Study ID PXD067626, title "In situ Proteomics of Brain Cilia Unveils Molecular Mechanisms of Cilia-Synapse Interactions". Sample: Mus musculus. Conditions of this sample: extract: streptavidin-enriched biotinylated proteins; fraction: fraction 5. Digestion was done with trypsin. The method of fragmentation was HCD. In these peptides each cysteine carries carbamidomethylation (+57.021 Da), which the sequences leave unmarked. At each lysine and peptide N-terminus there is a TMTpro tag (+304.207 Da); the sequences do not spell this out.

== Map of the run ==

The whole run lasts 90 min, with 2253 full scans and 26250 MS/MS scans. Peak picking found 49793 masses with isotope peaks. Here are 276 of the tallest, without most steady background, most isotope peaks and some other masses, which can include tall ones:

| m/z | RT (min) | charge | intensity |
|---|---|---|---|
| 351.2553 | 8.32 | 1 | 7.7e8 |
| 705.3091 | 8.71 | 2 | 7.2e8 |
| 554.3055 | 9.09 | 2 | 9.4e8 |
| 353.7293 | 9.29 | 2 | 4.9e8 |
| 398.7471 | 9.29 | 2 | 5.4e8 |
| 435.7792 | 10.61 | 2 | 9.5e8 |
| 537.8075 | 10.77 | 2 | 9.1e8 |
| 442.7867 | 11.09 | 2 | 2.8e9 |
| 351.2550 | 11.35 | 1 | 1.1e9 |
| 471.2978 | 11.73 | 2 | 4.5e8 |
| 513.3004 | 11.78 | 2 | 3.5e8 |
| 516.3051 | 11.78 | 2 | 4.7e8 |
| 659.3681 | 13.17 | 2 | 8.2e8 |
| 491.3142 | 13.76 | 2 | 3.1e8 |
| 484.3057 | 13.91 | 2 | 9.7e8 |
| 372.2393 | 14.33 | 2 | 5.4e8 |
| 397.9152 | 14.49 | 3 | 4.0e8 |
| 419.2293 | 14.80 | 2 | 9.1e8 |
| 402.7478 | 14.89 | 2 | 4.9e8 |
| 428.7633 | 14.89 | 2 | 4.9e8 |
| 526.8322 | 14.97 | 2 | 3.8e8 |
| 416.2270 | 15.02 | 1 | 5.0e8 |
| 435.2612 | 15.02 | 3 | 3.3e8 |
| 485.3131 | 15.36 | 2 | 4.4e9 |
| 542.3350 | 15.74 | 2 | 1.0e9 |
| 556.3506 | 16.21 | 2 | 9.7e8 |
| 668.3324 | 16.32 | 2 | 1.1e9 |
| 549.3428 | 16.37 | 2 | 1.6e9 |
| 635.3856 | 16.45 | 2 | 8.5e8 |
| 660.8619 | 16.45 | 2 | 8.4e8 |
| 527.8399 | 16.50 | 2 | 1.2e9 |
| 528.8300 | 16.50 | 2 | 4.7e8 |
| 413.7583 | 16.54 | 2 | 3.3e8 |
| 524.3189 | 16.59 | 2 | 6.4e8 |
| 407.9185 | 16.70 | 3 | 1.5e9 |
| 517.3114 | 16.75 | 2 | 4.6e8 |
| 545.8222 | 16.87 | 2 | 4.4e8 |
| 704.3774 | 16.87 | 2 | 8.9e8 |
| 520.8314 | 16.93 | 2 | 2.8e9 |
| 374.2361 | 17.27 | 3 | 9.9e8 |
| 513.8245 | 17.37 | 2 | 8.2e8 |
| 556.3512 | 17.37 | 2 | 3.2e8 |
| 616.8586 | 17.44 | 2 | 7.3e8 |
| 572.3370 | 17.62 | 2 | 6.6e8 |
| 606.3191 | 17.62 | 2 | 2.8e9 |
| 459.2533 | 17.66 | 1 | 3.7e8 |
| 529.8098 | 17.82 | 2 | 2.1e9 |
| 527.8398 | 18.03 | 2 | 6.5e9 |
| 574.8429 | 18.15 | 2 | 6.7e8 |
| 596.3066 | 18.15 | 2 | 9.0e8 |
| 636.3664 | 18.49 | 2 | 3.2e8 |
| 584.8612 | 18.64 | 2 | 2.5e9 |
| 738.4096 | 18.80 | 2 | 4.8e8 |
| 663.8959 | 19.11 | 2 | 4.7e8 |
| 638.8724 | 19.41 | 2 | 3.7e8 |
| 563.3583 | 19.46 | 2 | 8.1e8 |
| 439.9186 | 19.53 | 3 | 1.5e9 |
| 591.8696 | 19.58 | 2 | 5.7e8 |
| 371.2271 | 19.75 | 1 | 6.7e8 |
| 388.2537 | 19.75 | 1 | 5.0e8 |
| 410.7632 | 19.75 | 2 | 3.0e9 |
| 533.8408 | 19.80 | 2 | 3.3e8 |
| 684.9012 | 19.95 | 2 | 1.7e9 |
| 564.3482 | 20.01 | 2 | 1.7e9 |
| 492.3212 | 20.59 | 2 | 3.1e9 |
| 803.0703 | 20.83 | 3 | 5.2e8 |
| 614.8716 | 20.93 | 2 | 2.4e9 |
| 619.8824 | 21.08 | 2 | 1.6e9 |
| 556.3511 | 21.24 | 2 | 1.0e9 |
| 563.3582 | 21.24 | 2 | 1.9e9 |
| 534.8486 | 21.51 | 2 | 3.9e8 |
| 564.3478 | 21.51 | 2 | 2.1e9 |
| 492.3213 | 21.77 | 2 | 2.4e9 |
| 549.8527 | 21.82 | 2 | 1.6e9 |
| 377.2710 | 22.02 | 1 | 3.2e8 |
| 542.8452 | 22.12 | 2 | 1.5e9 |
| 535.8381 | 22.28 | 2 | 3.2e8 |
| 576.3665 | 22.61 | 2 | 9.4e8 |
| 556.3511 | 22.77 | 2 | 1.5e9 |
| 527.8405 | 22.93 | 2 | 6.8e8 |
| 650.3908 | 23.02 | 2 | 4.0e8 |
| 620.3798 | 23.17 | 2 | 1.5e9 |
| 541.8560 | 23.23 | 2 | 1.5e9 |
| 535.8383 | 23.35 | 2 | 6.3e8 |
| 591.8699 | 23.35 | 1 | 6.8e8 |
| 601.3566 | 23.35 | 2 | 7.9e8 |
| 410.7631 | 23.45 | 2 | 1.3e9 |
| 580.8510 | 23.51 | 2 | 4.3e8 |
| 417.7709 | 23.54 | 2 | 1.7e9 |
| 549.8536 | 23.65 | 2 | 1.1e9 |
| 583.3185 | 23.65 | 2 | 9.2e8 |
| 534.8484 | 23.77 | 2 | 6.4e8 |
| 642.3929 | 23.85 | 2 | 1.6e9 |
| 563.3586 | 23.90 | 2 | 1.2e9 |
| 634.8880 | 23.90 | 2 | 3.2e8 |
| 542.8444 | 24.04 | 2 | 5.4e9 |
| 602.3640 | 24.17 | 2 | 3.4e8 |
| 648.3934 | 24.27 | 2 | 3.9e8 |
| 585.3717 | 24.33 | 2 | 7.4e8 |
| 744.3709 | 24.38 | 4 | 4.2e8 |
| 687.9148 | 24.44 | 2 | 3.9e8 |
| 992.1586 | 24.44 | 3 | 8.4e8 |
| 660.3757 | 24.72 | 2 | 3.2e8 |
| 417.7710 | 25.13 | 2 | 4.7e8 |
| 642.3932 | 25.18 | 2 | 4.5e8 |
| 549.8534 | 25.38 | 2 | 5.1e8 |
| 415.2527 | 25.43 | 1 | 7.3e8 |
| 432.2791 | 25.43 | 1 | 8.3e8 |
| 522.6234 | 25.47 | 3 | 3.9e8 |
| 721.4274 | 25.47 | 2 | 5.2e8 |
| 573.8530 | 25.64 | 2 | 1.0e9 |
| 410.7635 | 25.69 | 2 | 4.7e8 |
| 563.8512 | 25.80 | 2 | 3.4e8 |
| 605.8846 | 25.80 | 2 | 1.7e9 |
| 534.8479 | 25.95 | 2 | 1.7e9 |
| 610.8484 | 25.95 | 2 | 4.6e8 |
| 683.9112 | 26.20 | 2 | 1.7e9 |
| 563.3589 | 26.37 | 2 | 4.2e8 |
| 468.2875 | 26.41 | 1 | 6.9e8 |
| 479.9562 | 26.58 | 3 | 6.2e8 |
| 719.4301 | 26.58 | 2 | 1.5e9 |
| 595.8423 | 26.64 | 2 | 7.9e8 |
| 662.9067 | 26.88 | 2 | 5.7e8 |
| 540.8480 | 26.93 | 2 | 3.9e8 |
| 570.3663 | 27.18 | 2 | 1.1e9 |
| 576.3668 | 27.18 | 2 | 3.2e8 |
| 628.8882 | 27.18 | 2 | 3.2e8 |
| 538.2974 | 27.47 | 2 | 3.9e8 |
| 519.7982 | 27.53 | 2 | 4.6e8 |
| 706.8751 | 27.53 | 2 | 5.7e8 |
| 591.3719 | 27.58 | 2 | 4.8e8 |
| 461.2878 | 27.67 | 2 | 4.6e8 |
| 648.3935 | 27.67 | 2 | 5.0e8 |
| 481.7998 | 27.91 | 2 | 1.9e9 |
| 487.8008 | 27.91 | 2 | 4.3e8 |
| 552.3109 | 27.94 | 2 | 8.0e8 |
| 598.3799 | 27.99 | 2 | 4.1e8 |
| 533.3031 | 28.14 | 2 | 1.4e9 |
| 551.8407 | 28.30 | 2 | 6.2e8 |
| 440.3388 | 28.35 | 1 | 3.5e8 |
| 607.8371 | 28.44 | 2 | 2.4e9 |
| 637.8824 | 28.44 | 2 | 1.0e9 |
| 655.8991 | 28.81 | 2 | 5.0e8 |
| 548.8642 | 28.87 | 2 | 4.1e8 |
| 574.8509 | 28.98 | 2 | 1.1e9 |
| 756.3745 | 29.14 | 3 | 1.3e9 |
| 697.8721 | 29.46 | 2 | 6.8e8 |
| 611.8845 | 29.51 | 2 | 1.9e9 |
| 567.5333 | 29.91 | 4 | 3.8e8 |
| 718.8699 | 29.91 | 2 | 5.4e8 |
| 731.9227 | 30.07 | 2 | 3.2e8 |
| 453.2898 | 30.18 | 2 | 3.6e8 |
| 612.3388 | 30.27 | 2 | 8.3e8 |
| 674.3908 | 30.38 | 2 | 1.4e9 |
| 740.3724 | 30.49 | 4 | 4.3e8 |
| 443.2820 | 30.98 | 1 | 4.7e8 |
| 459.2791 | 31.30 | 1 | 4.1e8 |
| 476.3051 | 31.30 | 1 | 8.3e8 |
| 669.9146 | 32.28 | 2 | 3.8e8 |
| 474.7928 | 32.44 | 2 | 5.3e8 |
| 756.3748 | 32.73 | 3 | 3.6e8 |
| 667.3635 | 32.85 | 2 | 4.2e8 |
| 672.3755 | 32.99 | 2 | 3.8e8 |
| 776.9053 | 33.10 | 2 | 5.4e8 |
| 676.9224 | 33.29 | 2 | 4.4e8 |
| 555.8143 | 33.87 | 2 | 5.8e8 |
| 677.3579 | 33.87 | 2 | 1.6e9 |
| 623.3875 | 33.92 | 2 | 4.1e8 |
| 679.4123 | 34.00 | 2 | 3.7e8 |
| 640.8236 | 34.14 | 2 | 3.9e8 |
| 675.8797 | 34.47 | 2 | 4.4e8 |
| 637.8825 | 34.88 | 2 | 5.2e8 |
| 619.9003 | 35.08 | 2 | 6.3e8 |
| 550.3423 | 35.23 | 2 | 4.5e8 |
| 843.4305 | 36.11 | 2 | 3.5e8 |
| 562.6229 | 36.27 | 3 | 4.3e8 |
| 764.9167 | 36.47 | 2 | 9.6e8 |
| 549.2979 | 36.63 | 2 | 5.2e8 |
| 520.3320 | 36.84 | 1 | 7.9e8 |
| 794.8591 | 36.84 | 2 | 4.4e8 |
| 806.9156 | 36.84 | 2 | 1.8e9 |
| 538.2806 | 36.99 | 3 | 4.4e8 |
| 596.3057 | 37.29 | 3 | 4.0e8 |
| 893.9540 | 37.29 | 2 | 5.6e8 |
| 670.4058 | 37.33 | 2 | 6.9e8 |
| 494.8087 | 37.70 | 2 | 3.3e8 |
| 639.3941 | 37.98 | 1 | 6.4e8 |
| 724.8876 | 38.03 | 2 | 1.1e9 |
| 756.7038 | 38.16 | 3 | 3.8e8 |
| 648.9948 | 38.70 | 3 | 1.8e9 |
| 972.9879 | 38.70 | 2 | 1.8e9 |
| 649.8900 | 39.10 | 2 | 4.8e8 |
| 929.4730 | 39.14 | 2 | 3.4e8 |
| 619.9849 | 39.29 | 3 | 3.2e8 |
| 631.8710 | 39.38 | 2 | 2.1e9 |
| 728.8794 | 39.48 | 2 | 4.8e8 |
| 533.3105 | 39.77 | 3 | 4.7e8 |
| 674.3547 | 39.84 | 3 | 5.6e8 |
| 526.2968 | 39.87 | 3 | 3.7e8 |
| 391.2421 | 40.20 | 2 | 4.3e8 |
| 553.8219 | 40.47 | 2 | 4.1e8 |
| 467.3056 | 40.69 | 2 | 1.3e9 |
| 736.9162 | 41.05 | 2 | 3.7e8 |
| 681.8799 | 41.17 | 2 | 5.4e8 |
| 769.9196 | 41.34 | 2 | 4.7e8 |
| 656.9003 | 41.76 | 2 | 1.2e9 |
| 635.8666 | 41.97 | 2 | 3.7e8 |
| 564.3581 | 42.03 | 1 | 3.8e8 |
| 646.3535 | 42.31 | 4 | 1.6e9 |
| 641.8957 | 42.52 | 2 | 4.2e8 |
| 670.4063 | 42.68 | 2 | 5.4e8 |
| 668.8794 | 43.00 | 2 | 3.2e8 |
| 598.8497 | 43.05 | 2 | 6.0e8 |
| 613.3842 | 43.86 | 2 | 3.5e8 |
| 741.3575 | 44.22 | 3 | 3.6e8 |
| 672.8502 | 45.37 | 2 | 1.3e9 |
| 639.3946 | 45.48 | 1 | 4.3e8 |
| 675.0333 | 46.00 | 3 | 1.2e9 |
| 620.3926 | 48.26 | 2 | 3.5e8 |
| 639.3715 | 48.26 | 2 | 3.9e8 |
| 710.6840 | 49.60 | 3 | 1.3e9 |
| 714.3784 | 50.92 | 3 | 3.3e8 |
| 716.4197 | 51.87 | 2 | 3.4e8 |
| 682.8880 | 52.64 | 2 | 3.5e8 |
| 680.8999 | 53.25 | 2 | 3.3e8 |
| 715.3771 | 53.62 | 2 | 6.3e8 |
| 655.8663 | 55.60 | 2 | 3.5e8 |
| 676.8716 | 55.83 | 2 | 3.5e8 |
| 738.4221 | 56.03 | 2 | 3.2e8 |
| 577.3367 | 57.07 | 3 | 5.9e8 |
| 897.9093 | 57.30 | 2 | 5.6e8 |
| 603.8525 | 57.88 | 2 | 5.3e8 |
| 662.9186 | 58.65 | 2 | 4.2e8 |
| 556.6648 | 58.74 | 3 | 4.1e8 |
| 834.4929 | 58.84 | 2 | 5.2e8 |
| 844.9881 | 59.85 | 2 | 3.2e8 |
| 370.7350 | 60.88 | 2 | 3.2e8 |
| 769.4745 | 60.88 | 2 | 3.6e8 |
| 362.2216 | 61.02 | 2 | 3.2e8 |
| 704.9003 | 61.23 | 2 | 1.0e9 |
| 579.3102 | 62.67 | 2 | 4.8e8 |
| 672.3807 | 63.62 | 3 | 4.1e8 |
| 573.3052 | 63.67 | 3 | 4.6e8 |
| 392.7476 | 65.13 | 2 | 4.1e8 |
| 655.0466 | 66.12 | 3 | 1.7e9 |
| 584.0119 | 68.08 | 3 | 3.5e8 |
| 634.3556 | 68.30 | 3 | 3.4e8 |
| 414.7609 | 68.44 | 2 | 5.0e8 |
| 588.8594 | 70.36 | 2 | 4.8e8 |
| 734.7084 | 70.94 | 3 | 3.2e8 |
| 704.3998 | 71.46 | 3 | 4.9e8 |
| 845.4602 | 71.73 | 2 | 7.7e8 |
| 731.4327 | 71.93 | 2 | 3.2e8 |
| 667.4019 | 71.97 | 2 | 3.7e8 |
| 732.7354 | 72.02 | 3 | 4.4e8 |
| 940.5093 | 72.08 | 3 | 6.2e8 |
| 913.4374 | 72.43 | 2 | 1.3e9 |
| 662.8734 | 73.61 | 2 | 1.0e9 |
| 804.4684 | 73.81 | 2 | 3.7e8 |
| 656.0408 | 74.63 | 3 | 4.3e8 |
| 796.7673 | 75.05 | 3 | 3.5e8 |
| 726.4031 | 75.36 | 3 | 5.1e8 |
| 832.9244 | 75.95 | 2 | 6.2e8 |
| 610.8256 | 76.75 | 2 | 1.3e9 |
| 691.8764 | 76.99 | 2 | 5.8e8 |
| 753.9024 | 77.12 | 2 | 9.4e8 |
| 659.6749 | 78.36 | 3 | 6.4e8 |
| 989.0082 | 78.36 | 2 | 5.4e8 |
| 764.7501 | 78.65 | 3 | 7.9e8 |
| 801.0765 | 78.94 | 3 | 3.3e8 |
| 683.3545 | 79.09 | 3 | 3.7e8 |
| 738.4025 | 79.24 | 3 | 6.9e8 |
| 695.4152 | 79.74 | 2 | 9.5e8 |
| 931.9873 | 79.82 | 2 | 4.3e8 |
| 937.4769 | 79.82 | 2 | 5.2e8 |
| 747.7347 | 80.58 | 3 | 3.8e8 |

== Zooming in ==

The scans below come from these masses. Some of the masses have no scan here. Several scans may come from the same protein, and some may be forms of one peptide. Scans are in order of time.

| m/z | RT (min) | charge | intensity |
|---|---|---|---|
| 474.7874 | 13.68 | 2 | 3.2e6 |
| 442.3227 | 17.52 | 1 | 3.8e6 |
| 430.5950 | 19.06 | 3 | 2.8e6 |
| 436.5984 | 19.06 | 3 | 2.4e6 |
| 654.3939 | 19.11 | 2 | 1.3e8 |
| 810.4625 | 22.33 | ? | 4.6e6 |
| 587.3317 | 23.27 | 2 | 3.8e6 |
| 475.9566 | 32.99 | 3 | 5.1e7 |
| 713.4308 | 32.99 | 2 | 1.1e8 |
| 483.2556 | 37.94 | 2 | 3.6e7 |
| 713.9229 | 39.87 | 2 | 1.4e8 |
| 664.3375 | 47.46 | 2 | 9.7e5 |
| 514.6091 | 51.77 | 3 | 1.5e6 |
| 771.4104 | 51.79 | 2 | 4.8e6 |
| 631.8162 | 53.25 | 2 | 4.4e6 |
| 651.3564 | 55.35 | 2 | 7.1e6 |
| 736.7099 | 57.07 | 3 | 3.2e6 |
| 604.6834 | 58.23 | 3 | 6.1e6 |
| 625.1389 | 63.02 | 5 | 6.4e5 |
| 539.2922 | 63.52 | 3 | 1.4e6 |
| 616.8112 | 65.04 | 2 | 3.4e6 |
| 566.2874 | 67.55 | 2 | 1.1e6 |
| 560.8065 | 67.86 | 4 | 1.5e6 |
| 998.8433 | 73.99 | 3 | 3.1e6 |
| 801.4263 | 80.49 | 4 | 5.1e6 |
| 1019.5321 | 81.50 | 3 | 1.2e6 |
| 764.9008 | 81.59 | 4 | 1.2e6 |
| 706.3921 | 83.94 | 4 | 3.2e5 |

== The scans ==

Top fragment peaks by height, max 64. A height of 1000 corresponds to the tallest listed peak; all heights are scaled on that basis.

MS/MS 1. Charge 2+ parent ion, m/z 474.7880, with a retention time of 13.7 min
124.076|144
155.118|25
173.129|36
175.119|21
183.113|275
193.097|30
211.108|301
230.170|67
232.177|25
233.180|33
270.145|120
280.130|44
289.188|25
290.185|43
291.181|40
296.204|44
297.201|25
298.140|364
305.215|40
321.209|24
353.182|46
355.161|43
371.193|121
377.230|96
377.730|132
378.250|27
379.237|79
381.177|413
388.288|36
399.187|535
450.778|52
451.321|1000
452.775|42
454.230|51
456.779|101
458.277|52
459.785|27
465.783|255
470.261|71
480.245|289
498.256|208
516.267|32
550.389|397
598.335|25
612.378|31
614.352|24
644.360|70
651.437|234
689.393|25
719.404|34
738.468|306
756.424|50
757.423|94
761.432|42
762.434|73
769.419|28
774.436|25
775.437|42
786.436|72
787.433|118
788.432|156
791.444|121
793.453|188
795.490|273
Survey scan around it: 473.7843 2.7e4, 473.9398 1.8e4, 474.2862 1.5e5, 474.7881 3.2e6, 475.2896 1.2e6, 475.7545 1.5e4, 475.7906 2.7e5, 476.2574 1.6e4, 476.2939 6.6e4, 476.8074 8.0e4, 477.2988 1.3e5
Annotation: nothing assigned
Candidate: no reliable match

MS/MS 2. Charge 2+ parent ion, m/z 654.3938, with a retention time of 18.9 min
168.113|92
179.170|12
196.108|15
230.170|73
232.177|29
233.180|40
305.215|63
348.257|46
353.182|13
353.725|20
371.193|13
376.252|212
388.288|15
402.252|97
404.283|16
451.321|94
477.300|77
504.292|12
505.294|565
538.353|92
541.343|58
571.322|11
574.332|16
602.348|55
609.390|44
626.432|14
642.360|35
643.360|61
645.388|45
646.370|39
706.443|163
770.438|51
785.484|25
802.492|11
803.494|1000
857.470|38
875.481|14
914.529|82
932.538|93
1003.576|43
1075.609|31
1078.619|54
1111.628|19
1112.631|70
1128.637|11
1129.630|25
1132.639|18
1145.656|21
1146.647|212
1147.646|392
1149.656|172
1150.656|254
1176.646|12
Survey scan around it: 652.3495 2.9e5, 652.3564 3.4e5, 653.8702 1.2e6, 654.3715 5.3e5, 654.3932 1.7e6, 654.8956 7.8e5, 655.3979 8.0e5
Annotation:
y1	451.321
y2	538.353
y3	609.390
y4	706.443
y4(2+)	353.725
y5	803.494
y5(2+)	402.252
y6	932.538
b1	376.252
b2	505.294
b3	602.348
b5	770.438
b6	857.470
y5-H2O	785.484
y6-H2O	914.529
a1	348.257
a2	477.300
prec-H2O(2+)	645.388
int. PPAS	353.182
whole tag	305.215
Candidate: AEPPASK [high, 99%]

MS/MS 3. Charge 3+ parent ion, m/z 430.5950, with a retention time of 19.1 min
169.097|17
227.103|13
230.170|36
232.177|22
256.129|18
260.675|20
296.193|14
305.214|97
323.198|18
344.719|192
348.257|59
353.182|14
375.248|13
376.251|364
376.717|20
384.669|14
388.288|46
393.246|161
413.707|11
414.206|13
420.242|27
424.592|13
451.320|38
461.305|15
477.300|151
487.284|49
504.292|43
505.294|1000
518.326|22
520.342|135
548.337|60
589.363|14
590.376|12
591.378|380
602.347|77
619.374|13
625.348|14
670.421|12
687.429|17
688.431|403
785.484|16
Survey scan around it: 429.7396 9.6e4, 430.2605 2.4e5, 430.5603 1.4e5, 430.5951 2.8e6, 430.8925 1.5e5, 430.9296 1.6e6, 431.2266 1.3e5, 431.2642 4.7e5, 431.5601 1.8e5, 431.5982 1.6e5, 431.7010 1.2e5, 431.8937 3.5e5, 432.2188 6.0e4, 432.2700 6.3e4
Against scan 2, the neutral mass is about 18.01 Da lighter. The peaks in common include scan 2's b1, b2, b3 and y1. Shifted by that mass, divided by the ion's charge: that scan's y2 to 520.342, y3 to 591.378, y4 to 688.431, y4(2+) to 344.719, y5 to 785.484.
Annotation:
y1	451.320
y2	520.342
y2(2+)	260.675
y3	591.378
y3(2+)	296.193
y4	688.431
y4(2+)	344.719
y5	785.484
y5(2+)	393.246
b1	376.251
b2	505.294
b3	602.347
y4-H2O	670.421
b2-H2O	487.284
a1	348.257
a2	477.300
prec-H2O(3+)	424.592
int. PA	169.097
int. EP	227.103
whole tag	305.214
Candidate: AEPPAS[Dehydrated]K [fairly high, 90%]

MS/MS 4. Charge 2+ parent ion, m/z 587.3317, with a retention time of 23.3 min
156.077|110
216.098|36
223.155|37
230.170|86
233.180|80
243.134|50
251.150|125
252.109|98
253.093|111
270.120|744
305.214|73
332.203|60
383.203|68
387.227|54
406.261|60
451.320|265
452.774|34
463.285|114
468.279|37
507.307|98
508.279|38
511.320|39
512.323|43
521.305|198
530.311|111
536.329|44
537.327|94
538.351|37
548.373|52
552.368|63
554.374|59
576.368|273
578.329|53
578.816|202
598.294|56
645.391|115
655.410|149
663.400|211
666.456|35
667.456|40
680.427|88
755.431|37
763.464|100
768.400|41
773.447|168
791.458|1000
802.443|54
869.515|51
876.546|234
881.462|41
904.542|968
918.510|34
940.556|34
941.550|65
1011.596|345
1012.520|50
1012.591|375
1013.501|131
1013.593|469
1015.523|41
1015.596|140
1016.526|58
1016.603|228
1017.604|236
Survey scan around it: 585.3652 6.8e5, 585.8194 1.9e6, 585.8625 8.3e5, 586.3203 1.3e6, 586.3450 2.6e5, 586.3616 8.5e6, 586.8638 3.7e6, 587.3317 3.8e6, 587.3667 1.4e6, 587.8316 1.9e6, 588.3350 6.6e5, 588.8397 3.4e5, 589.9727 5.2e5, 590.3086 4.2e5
Annotation:
y2	270.120
y3	383.203
y5	598.294
y7	768.400
b1	406.261
b2	463.285
b3	576.368
b4	663.400
b5	791.458
b6	904.542
b7(2+)	521.305
y2-H2O	252.109
y2-NH3	253.093
b4-H2O	645.391
b5-H2O	773.447
a3	548.373
a5	763.464
a6	876.546
prec-H2O(2+)	578.329
prec-NH3(2+)	578.816
int. SQ	216.098
int. LH-CO	223.155
int. LH	251.150
whole tag	305.214
Candidate: TGLSQLHN [high, 99%]

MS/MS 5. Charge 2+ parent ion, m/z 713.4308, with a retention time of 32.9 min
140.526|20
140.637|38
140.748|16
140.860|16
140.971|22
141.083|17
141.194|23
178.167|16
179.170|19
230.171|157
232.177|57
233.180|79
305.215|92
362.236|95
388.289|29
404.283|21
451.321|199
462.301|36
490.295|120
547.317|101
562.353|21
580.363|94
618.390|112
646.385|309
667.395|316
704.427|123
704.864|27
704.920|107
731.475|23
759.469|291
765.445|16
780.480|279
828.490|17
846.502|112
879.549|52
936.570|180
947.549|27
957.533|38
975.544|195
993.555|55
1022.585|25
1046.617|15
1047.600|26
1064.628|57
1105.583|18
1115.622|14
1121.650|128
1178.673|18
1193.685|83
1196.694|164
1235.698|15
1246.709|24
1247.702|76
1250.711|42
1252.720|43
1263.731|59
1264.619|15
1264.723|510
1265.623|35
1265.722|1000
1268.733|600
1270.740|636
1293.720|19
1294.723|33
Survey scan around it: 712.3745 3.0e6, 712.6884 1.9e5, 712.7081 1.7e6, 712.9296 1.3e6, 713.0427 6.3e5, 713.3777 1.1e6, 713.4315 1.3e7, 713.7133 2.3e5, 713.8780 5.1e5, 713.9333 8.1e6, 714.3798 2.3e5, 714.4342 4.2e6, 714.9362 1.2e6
Annotation:
y1	451.321
y2	580.363
y3	667.395
y4	780.480
y5	879.549
y6	936.570
y7	1064.628
b1	362.236
b2	490.295
b3	547.317
b4	646.385
b5	759.469
b6	846.502
b7	975.544
y2-H2O	562.353
y7-H2O	1046.617
y7-NH3	1047.600
b6-H2O	828.490
b7-H2O	957.533
a2	462.301
a4	618.390
a5	731.475
a7	947.549
prec-H2O(2+)	704.427
prec-NH3(2+)	704.920
whole tag	305.215
Candidate: GQGVLSEK [high, 99%]

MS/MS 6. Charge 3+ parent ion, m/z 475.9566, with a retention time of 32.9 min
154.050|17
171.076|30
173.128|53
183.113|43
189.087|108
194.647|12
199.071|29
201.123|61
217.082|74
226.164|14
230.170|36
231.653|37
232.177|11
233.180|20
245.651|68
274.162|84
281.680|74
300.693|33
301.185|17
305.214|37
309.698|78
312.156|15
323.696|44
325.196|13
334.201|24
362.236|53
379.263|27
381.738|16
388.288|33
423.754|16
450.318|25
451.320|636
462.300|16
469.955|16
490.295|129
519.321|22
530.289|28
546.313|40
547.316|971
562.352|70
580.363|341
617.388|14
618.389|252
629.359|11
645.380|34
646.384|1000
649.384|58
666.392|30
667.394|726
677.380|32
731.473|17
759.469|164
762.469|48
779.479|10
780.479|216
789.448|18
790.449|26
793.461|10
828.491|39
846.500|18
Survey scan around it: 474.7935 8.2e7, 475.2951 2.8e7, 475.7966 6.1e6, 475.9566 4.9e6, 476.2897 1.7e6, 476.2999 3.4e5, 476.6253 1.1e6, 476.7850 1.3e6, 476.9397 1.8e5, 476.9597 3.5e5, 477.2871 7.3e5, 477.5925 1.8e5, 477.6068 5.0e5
The same neutral mass as scan 5, in a different charge state and at about the same time. Recurring here: scan 5's b3, b4, b5, b6, y1, y2, y3 and y4.
Annotation:
y1	451.320
y1(2+)	226.164
y2	580.363
y3	667.394
y3(2+)	334.201
y4	780.479
b1	362.236
b2	490.295
b3	547.316
b4	646.384
b5	759.469
b6	846.500
y2-H2O	562.352
y2-H2O(2+)	281.680
y3-H2O	649.384
y3-H2O(2+)	325.196
y4-H2O	762.469
y4-H2O(2+)	381.738
b3-NH3	530.289
b4-NH3	629.359
b6-H2O	828.491
a2	462.300
a3	519.321
a4	618.389
a5	731.473
prec-H2O(3+)	469.955
int. LS-CO	173.128
int. LS-H2O	183.113
int. SE-CO	189.087
int. SE-H2O	199.071
int. LS	201.123
int. SE	217.082
whole tag	305.214
Candidate: GQGVLSEK [high, 99%]

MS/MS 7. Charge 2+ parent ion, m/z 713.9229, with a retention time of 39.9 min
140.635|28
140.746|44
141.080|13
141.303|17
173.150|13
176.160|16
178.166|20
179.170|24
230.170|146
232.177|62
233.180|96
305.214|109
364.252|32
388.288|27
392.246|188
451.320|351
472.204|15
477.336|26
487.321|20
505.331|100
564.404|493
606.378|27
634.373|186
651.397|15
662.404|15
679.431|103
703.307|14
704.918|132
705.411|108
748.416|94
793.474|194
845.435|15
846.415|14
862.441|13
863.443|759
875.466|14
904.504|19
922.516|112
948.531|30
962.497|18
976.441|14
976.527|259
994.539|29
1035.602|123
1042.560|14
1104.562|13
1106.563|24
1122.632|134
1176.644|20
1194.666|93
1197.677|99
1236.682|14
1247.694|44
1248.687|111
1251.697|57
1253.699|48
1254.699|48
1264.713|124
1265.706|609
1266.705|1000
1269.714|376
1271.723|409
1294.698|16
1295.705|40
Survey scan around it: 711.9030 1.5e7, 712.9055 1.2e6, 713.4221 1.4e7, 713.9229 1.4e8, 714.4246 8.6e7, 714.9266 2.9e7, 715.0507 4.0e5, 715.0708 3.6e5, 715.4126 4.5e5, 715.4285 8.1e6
Annotation:
y1	451.320
y2	564.404
y3	679.431
y4	793.474
y5	922.516
b2	505.331
b3	634.373
b4	748.416
b5	863.443
b6	976.527
y3-NH3	662.404
y5-H2O	904.504
b2-H2O	487.321
b5-H2O	845.435
b5-NH3	846.415
a2	477.336
a3	606.378
a6	948.531
prec-H2O(2+)	704.918
prec-NH3(2+)	705.411
int. ENDL	472.204
whole tag	305.214
Candidate: VTENDLK [fairly high, 95%]

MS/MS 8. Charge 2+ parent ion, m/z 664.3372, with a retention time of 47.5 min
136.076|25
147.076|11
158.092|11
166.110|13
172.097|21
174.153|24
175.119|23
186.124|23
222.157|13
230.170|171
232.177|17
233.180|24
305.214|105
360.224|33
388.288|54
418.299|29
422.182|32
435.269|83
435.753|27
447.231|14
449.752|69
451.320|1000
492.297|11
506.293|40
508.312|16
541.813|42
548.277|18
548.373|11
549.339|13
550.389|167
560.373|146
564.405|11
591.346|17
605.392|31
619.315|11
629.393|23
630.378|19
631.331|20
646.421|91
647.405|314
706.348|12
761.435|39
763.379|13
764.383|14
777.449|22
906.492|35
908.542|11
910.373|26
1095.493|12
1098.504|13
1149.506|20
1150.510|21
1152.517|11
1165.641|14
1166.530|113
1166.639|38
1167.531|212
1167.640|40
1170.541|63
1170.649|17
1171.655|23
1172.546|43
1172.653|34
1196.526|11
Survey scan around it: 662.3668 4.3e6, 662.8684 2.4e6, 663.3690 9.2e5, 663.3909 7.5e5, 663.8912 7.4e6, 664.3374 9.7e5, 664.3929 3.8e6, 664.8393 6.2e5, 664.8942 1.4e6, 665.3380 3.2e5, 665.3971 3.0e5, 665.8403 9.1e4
Annotation:
y1	175.119
y3	422.182
y7	910.373
b1	418.299
b2	549.339
b4	777.449
b5	906.492
y1-NH3	158.092
whole tag	305.214
Candidate: LMDLECSR [fairly high, 90%]

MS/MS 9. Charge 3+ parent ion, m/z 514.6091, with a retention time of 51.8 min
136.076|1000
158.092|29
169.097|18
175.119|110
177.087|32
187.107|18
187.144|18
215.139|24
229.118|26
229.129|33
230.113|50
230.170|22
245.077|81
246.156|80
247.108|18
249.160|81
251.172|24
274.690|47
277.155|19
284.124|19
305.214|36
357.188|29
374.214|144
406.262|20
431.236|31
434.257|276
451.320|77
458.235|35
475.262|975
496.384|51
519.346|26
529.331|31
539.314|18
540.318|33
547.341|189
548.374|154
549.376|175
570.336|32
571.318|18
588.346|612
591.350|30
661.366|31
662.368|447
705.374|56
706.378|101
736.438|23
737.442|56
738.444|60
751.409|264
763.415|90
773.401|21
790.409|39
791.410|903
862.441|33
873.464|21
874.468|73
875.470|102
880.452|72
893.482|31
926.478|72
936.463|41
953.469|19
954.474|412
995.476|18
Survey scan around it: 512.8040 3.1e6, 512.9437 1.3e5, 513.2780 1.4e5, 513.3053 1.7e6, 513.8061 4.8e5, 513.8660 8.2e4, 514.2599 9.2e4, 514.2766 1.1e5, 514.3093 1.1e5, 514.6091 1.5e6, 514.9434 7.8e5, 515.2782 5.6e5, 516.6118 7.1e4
Annotation:
y1	175.119
y2	246.156
y3	374.214
y4	475.262
y5	588.346
y6	751.409
y7	880.452
y8	995.476
b1	434.257
b2	547.341
b3	662.368
b4	791.410
b5	954.474
y1-NH3	158.092
y2-NH3	229.129
y3-NH3	357.188
y4-NH3	458.235
y5-H2O	570.336
y5-NH3	571.318
y7-H2O	862.441
b2-H2O	529.331
b4-H2O	773.401
b5-H2O	936.463
a1	406.262
a2	519.346
a4	763.415
a5	926.478
int. IT-CO	187.144
int. IT	215.139
int. ID	229.118
int. TQ	230.113
int. DE	245.077
int. YI-CO	249.160
int. YI	277.155
immonium Y	136.076
whole tag	305.214
Candidate: EIDEYITQAR [high, 99%]

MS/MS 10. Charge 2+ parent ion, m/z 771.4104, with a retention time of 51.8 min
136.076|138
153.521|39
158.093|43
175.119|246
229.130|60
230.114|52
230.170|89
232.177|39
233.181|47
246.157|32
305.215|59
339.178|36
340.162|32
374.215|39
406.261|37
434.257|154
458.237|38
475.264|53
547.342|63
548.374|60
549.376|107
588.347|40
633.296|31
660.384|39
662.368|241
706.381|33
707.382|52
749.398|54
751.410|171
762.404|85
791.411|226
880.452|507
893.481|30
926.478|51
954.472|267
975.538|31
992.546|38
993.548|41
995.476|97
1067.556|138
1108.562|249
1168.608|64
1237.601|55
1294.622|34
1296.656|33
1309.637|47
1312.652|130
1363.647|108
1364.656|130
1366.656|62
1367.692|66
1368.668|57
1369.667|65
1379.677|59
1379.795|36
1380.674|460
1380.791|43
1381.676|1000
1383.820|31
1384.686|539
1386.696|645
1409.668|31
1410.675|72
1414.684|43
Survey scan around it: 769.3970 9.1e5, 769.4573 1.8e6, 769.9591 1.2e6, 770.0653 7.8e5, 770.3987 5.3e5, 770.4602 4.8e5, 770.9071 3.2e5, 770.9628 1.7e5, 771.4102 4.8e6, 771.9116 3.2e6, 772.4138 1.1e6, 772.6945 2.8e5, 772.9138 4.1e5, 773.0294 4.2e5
The same neutral mass as scan 9, in a different charge state and at about the same time. The peaks in common include that scan's y1, y2, y3, y4, y5, y6, y7 and y8.
Annotation:
y1	175.119
y2	246.157
y3	374.215
y4	475.264
y5	588.347
y6	751.410
y7	880.452
y8	995.476
y9	1108.562
b1	434.257
b2	547.342
b3	662.368
b4	791.411
b5	954.472
b6	1067.556
b7	1168.608
b8	1296.656
b9	1367.692
y1-NH3	158.093
y2-NH3	229.130
y4-NH3	458.237
a1	406.261
a5	926.478
prec-H2O(2+)	762.404
int. TQ	230.114
immonium Y	136.076
whole tag	305.215
Candidate: EIDEYITQAR [high, 99%]

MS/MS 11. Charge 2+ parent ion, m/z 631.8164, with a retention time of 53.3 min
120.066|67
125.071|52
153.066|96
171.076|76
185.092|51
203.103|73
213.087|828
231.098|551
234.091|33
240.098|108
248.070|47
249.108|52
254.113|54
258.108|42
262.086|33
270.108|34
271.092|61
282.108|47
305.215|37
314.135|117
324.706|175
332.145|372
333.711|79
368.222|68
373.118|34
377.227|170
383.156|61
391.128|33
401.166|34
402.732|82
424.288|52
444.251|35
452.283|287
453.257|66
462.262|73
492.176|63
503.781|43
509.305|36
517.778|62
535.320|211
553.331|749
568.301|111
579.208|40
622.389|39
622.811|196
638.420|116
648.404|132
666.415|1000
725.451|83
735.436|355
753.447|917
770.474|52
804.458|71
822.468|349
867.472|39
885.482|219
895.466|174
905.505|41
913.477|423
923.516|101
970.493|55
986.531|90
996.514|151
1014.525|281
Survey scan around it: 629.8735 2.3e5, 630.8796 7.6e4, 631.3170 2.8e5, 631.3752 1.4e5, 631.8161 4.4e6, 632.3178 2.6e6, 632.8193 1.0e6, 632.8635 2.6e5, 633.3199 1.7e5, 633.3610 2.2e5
Annotation:
y1	120.066
y2	249.108
b1	452.283
b2	553.331
b3	666.415
b4	753.447
b5	913.477
b6	1014.525
y2-H2O	231.098
y3-H2O	332.145
y4-H2O	492.176
y5-H2O	579.208
b2-H2O	535.320
b3-H2O	648.404
b4-H2O	735.436
b5-H2O	895.466
b6-H2O	996.514
a1	424.288
a3	638.420
a4	725.451
a5	885.482
a6	986.531
prec-H2O(2+)	622.811
int. CT-CO	234.091
int. SC	248.070
int. CT	262.086
int. CTE-H2O	373.118
int. CTE	391.128
whole tag	305.215
Candidate: FTLSCTET [high, 99%]

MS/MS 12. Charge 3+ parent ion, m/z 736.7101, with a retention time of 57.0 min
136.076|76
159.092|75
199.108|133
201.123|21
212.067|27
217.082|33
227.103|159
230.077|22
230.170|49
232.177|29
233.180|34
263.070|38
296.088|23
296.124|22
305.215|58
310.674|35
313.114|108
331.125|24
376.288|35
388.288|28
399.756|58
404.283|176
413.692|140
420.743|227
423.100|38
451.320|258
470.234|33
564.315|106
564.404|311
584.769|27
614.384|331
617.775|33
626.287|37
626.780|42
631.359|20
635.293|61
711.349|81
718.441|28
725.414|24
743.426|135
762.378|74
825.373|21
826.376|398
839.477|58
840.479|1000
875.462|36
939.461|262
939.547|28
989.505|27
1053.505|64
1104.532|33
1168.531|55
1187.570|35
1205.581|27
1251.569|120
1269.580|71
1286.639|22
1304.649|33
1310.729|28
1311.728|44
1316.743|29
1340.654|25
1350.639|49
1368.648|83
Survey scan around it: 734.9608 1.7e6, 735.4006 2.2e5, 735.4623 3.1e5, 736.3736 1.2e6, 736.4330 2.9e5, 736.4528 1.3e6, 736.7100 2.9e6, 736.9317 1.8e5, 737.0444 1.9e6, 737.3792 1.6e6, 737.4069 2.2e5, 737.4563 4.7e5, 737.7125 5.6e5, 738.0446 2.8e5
Annotation:
y1	451.320
y2	614.384
y3	743.426
y4	840.479
y4(2+)	420.743
y5	939.547
b1	404.283
b2	564.315
b3	711.349
b4	826.376
b5	939.461
b6	1053.505
b7	1168.531
b8	1269.580
b9	1368.648
y3-H2O	725.414
b4-CH4SO	762.378
b5-CH4SO	875.462
b6-CH4SO	989.505
b7-CH4SO	1104.532
b8-CH4SO	1205.581
b8-H2O	1251.569
b9-CH4SO	1304.649
b9-H2O	1350.639
a1	376.288
a9	1340.654
int. PE-CO	199.108
int. TV	201.123
int. DT	217.082
int. PE	227.103
int. ND	230.077
int. M[Oxidation]D	263.070
int. NDT-H2O	313.114
int. NDT	331.125
int. CM[Oxidation]D	423.100
immonium Y	136.076
whole tag	305.215
Candidate: VCM[Oxidation]DLNDTVPEYK [high, 99%]

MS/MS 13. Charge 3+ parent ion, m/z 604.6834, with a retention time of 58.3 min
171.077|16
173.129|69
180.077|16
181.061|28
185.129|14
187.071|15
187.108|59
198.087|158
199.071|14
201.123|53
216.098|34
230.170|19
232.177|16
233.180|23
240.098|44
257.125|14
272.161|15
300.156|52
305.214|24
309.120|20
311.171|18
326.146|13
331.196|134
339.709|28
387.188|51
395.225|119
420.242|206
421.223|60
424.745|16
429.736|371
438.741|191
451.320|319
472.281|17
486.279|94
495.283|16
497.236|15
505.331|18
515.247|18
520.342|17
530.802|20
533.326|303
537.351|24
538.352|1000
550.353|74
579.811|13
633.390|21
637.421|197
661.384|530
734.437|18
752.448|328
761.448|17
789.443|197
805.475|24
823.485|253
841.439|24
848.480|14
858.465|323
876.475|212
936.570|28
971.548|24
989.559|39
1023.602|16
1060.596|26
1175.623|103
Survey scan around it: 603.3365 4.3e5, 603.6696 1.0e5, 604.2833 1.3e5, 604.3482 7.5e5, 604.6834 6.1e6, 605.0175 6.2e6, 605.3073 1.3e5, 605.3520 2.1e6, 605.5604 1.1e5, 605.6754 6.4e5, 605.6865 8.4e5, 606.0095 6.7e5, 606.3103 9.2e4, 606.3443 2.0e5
Annotation:
y1	451.320
y2	538.352
y3	637.421
y4	752.448
y5	823.485
y6	936.570
y7	1023.602
b1	420.242
b2	533.326
b3	661.384
b4	789.443
b5	876.475
b6	989.559
b7	1060.596
b8	1175.623
y2-H2O	520.342
y4-H2O	734.437
y5-H2O	805.475
b5-H2O	858.465
b6-H2O	971.548
a2	505.331
a3	633.390
a4	761.448
a5	848.480
int. SL-CO	173.129
int. LA	185.129
int. AD	187.071
int. VS	187.108
int. QS-H2O	198.087
int. SL	201.123
int. QS	216.098
int. QQ	257.125
int. SLA	272.161
int. LAD	300.156
int. SLAD	387.188
whole tag	305.214
Candidate: DIQQSLADVSK [high, 99%]

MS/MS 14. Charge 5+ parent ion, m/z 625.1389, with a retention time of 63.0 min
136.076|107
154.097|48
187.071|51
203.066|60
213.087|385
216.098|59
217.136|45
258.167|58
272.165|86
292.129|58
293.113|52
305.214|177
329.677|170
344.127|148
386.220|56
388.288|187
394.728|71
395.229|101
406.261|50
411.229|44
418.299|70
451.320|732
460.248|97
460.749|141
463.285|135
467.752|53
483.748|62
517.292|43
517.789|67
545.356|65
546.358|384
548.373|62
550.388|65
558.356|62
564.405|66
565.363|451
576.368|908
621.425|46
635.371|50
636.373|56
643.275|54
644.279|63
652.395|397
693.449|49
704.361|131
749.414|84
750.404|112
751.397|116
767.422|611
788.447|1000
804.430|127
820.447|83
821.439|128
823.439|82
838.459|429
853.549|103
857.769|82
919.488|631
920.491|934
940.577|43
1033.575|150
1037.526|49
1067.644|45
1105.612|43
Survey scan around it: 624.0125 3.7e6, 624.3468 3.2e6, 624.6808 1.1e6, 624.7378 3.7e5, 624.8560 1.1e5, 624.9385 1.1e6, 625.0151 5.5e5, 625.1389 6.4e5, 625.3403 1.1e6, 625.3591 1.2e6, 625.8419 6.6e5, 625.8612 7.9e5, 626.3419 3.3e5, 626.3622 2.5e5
Annotation:
y1	451.320
y2	550.388
y3	621.425
y11(2+)	804.430
y18(3+)	821.439
b1	406.261
b2(2+)	272.165
b3(2+)	329.677
b4(2+)	386.220
b5(2+)	467.752
y13-H2O(2+)	920.491
immonium Y	136.076
whole tag	305.214
Candidate: THDLYIQSHISENREEIEAVK selected as M+2 [fairly high, 90%]

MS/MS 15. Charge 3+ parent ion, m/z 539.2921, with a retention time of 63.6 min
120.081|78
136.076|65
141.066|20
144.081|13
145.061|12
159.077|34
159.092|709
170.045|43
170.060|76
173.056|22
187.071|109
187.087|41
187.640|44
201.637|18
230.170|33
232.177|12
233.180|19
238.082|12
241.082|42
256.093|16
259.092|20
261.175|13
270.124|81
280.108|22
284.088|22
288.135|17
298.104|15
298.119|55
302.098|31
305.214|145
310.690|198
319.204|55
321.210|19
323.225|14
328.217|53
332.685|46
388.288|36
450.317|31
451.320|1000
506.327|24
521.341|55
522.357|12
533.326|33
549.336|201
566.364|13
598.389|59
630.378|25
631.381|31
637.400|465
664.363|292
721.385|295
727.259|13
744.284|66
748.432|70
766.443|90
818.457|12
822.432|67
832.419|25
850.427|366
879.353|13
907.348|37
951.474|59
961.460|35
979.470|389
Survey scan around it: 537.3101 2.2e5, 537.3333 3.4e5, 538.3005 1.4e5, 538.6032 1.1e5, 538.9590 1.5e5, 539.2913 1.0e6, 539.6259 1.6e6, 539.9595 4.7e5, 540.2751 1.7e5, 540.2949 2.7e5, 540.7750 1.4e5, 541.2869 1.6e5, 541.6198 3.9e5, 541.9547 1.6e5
Annotation:
y1	451.320
y2	637.400
y2(2+)	319.204
y3	766.443
b2	549.336
b3	664.363
b4	721.385
b5	850.427
b6	979.470
y2-NH3(2+)	310.690
y3-H2O	748.432
b5-H2O	832.419
b6-H2O	961.460
a2	521.341
a5	822.432
a6	951.474
int. DG-CO	145.061
int. GE-CO	159.077
int. DG	173.056
int. GE	187.071
int. EE-H2O	241.082
int. EE	259.092
int. DGE-H2O	284.088
int. DGE	302.098
immonium F	120.081
immonium W	159.092
whole tag	305.214
Candidate: PFDGEEWK [high, 99%]

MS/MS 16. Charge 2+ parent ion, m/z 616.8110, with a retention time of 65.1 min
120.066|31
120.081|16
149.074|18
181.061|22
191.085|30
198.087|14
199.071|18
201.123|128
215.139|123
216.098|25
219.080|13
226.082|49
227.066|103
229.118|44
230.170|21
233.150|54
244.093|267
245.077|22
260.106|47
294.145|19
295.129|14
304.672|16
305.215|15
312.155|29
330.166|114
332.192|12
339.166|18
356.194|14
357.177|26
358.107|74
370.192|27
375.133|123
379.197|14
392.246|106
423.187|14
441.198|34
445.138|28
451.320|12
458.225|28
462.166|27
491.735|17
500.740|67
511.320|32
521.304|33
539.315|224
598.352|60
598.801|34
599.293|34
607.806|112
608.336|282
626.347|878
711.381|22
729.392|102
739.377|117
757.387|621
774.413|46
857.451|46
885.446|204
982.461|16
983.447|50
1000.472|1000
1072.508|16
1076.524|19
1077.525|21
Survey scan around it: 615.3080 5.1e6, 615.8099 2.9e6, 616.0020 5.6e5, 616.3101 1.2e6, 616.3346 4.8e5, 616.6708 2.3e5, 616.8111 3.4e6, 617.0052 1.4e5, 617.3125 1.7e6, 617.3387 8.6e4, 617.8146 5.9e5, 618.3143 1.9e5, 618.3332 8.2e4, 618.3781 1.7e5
Annotation:
y1	120.066
y2	233.150
b1	392.246
b2	539.315
b3	626.347
b4	757.387
b5	885.446
b6	1000.472
y2-H2O	215.139
y3-H2O	330.166
y4-H2O	458.225
b2-H2O	521.304
b3-H2O	608.336
b4-H2O	739.377
b6-H2O	982.461
b6-NH3	983.447
a2	511.320
a3	598.352
a4	729.392
a5	857.451
prec-H2O(2+)	607.806
int. SM-CO	191.085
int. DL-CO	201.123
int. QD-CO	216.098
int. SM	219.080
int. DL	229.118
int. QD	244.093
int. MQ	260.106
int. QDL	357.177
int. MQD	375.133
int. SMQD	462.166
immonium F	120.081
whole tag	305.215
Candidate: SFSMQDLT [high, 99%]

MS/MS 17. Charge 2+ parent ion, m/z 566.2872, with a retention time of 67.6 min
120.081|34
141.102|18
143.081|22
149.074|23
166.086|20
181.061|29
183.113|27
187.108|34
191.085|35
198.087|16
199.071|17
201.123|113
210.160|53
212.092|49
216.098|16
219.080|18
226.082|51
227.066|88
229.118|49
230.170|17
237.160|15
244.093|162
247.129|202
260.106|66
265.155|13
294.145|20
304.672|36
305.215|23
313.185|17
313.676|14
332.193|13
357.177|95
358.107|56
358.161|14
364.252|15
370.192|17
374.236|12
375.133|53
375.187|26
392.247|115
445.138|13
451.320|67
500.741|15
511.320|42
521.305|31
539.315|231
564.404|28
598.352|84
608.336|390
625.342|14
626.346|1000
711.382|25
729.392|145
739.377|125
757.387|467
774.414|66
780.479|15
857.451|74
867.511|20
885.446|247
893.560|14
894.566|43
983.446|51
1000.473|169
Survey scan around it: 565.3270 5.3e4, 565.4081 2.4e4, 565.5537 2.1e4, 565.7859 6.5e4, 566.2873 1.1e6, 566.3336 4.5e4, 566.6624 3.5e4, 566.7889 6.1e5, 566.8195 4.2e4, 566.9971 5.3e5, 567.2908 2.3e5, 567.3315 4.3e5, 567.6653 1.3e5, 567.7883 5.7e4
Relative to scan 16, this peptide measures about 101.05 Da lighter. The peaks in common include scan 16's b1, b2, b3, b4, b5 and b6.
Annotation:
y2	247.129
y3	375.187
b1	392.247
b2	539.315
b3	626.346
b4	757.387
b5	885.446
b6	1000.473
y2-H2O	229.118
y3-H2O	357.177
y3-NH3	358.161
b2-H2O	521.305
b3-H2O	608.336
b4-H2O	739.377
b6-NH3	983.446
a1	364.252
a2	511.320
a3	598.352
a4	729.392
a5	857.451
int. SM-CO	191.085
int. QD-CO	216.098
int. SM	219.080
int. QD	244.093
int. MQ	260.106
int. MQD	375.133
immonium F	120.081
whole tag	305.215
Candidate: SFSMQDL [high, 99%]

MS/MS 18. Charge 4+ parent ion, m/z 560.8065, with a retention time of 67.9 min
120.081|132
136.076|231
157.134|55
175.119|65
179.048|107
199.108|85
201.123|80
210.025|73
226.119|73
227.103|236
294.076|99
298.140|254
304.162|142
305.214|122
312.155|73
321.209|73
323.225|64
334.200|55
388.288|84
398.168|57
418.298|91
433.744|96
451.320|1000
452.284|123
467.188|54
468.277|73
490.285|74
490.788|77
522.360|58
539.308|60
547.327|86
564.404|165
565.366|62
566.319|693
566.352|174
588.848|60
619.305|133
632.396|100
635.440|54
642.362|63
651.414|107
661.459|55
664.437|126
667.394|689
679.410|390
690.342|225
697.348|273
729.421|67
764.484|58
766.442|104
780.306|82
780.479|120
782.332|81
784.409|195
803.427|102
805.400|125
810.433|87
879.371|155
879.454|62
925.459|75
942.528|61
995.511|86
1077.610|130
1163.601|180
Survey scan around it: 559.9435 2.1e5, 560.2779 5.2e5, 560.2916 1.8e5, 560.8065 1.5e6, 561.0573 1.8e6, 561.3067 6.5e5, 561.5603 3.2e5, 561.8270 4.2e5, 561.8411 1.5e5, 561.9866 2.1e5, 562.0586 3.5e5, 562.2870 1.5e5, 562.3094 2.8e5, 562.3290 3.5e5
Annotation:
y1	451.320
y2	566.352
y3	667.394
y3(2+)	334.200
y4	780.479
y6(2+)	490.788
y7	1077.610
y7(2+)	539.308
b1	452.284
b3	679.410
b4	766.442
b7	995.511
b9	1163.601
a3	651.414
int. PE-CO	199.108
int. IS	201.123
int. GPA	226.119
int. PE	227.103
int. APE	298.140
immonium F	120.081
whole tag	305.214
Candidate: FNISN[Deamidated]GGPAPEAITDK [fairly high, 95%]

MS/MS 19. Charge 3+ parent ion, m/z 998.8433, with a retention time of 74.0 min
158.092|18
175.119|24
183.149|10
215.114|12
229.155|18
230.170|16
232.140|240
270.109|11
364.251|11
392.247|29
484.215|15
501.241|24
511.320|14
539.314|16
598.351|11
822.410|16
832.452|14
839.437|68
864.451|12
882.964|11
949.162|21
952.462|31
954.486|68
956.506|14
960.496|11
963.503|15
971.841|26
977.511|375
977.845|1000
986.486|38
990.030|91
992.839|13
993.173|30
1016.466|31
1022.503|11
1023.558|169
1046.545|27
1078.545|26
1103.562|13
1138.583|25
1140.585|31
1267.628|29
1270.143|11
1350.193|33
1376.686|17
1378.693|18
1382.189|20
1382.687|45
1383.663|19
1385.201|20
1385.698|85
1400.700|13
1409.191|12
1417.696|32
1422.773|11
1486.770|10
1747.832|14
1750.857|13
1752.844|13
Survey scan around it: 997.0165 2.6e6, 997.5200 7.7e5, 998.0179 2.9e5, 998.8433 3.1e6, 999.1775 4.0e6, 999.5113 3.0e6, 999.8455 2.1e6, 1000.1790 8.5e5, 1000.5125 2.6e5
Annotation:
y1	175.119
y2	232.140
y5	501.241
y8	839.437
y10	1023.558
y11	1138.583
y12	1267.628
y16(2+)	882.964
y18(2+)	990.030
b1	392.247
b2	539.314
b6	1016.466
b12(2+)	864.451
b14(2+)	986.486
b16(2+)	1078.545
b22(2+)	1382.189
y1-NH3	158.092
y2-NH3	215.114
y5-NH3	484.215
y8-NH3	822.410
a1	364.251
a2	511.320
a3	598.351
prec-CH4SO(3+)	977.511
prec-H2O(3+)	992.839
prec-NH3(3+)	993.173
int. GPD	270.109
prec-CH4SO(3+)+i	977.845
b22(2+)+i	1382.687
Candidate: SFSM[Oxidation]QDLTLIRDEDALPLQGPDGR [fairly high, 90%]

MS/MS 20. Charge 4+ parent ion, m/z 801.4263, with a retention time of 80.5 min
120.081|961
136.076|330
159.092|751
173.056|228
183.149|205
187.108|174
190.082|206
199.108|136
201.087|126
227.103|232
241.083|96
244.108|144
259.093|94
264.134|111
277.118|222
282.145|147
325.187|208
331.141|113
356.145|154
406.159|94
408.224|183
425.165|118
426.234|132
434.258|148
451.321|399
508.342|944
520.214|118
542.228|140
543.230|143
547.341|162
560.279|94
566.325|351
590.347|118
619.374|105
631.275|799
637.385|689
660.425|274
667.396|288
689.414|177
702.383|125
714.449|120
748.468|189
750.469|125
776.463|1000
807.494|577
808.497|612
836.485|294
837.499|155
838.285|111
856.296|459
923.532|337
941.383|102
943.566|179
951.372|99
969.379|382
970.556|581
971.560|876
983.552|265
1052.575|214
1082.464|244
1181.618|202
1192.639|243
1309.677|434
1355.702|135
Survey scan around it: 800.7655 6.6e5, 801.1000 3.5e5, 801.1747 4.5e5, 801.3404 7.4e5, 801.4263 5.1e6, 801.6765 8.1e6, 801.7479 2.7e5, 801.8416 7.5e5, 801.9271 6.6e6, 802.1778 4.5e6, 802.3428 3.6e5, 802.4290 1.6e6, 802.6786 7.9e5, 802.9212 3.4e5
Annotation:
y1	451.321
y2	508.342
y3	637.385
y4	750.469
y5	837.499
y8	1192.639
y9	1355.702
b3	566.325
b5	776.463
b6	923.532
b7	1052.575
b8	1181.618
b9	1309.677
y3-H2O	619.374
a5	748.468
int. PIN	325.187
int. PEE	356.145
int. FEE	406.159
int. PINT	426.234
int. PINTIY	702.383
immonium F	120.081
immonium Y	136.076
Candidate: GFGPIFEEQPINTIYPEESLEGK [high, 99%]

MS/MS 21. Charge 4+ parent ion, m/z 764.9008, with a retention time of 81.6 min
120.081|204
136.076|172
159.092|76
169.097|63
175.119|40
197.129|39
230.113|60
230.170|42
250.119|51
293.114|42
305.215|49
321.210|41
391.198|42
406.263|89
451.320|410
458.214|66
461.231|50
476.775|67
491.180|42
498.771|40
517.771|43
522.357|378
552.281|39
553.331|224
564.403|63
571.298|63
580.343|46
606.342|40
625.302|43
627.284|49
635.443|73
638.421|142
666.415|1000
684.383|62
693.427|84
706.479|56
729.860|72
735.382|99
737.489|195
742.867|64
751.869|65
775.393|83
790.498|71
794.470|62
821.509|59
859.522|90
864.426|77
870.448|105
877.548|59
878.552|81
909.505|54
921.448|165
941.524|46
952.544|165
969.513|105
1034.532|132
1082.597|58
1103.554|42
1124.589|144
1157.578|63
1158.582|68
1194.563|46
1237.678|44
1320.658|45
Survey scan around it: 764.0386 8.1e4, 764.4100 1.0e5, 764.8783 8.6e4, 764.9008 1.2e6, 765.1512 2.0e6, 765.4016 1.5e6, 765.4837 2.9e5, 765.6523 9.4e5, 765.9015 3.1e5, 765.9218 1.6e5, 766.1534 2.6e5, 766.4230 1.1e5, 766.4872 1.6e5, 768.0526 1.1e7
Annotation:
y1	451.320
y2	522.357
y3	635.443
y4	706.479
y5	821.509
b1	406.263
b3	606.342
b4	735.382
b5	864.426
b6	921.448
b7	1034.532
b8	1194.563
whole tag	305.215
Candidate: TEAEEGLCLSQPSMDGILDAIAK [high, 99%]

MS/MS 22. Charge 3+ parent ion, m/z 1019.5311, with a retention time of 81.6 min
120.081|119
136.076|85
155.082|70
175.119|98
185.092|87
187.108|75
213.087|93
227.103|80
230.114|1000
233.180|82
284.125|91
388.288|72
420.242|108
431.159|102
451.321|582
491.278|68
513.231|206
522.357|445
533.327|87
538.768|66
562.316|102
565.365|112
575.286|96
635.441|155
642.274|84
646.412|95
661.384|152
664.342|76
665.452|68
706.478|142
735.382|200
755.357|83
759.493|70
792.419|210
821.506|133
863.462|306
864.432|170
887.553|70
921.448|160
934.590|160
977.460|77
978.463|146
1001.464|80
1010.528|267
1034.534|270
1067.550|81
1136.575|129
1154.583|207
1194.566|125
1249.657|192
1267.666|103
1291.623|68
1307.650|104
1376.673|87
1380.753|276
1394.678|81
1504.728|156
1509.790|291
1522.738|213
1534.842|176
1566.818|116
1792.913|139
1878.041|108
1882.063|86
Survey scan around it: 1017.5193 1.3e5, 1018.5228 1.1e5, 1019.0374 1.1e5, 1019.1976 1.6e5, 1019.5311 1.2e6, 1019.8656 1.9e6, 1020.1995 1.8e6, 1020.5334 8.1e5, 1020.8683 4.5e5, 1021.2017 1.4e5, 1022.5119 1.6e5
Same neutral mass as scan 21, in a different charge state and at about the same time. Shared peaks include scan 21's b6, b7, b8, y1, y2, y3, y4 and y5.
Annotation:
y1	451.321
y2	522.357
y3	635.441
y4	706.478
y5	821.506
y6	934.590
y12	1534.842
b4	735.382
b5	864.432
b6	921.448
b7	1034.534
b8	1194.566
b9	1307.650
b10	1394.678
b11	1522.738
b10-H2O	1376.673
b11-H2O	1504.728
int. PSMD	431.159
Candidate: TEAEEGLCLSQPSMDGILDAIAK [high, 99%]

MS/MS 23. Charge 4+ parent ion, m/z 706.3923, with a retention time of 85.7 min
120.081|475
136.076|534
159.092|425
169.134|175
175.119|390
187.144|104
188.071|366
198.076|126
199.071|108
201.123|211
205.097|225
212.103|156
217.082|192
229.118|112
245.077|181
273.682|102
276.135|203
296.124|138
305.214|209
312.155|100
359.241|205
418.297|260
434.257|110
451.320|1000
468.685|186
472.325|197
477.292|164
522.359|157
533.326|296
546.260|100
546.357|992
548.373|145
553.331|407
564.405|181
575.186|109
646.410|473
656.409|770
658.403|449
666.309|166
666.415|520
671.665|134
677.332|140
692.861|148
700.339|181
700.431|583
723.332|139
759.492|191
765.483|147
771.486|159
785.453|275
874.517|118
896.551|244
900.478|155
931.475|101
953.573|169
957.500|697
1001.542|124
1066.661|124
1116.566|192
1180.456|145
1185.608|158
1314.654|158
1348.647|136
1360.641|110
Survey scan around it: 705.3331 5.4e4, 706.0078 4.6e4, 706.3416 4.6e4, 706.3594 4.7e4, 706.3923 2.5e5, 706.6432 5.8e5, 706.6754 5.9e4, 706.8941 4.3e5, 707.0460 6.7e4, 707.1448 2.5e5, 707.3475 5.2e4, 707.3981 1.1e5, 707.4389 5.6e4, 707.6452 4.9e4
Annotation:
y1	175.119
y6	656.409
y7	785.453
y8	900.478
y9	957.500
y11	1185.608
y12	1314.654
b1	418.297
b2	546.357
b4	700.431
b6	896.551
b7	953.573
b8	1066.661
whole tag	305.214
Candidate: LQPGPVGLLDTIEDLGDEPALSLR [high, 99%]

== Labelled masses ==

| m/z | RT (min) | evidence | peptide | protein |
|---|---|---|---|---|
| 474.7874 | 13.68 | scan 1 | unknown | - |
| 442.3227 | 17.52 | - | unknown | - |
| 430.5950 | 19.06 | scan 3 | AEPPAS[Dehydrated]K | Reep2 |
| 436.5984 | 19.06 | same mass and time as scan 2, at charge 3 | AEPPASK | Reep2 |
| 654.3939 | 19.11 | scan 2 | AEPPASK | Reep2 |
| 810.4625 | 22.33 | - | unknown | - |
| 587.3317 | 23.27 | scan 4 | TGLSQLHN | Exoc3 |
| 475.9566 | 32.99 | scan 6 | GQGVLSEK | Reep2 |
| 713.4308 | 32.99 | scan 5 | GQGVLSEK | Reep2 |
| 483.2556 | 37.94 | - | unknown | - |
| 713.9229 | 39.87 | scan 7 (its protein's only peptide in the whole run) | VTENDLK | Predicted gene 5591 (Q8CDK1) (rests on one peptide) |
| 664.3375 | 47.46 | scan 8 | LMDLECSR | Exoc3 |
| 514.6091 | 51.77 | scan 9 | EIDEYITQAR | Reep2 |
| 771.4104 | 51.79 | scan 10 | EIDEYITQAR | Reep2 |
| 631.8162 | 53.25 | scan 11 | FTLSCTET | Gda |
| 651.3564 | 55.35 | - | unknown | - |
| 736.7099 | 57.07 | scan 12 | VCM[Oxidation]DLNDTVPEYK | Gda |
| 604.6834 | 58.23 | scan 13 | DIQQSLADVSK | Exoc3 |
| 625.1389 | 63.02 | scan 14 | THDLYIQSHISENREEIEAVK selected as M+2 | Gda |
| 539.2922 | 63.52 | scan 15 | PFDGEEWK | Cntn1 |
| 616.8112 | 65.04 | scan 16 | SFSMQDLT | Reep2 (or a close relative) |
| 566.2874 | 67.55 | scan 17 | SFSMQDL | Reep2 (or a close relative) |
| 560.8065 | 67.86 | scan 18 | FNISN[Deamidated]GGPAPEAITDK | Pgm1 |
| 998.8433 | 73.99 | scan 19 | SFSM[Oxidation]QDLTLIRDEDALPLQGPDGR | Reep2 |
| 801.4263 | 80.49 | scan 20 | GFGPIFEEQPINTIYPEESLEGK | Cntn1 |
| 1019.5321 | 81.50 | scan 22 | TEAEEGLCLSQPSMDGILDAIAK | Exoc3 |
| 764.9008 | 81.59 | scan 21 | TEAEEGLCLSQPSMDGILDAIAK | Exoc3 |
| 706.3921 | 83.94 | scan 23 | LQPGPVGLLDTIEDLGDEPALSLR | Reep2 |

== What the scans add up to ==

- Scans 2, 3, 5, 6, 9, 10, 16, 17, 19 and 23: 7 peptides of Receptor expression-enhancing protein 2 (Reep2, Q8VCD6). These scans cover residues 102-111, 140-147, 150-197 and 231-237 of its 254 residues. 2 of the peptides could also come from a close relative.
- Scans 4, 8, 13, 21 and 22: 4 peptides of Exocyst complex component 3 (Exoc3, Q6KAR6). These scans cover residues 70-77, 84-94, 155-162 and 524-546 of its 755 residues.
- Scans 11, 12 and 14: 3 peptides of Guanine deaminase (Gda, Q9R111). These scans cover residues 169-181, 214-221 and 232-252 of its 454 residues.
- Scans 15 and 20: 2 peptides of Contactin-1 (Cntn1, P12960). These scans cover residues 38-60 and 750-757 of its 1020 residues.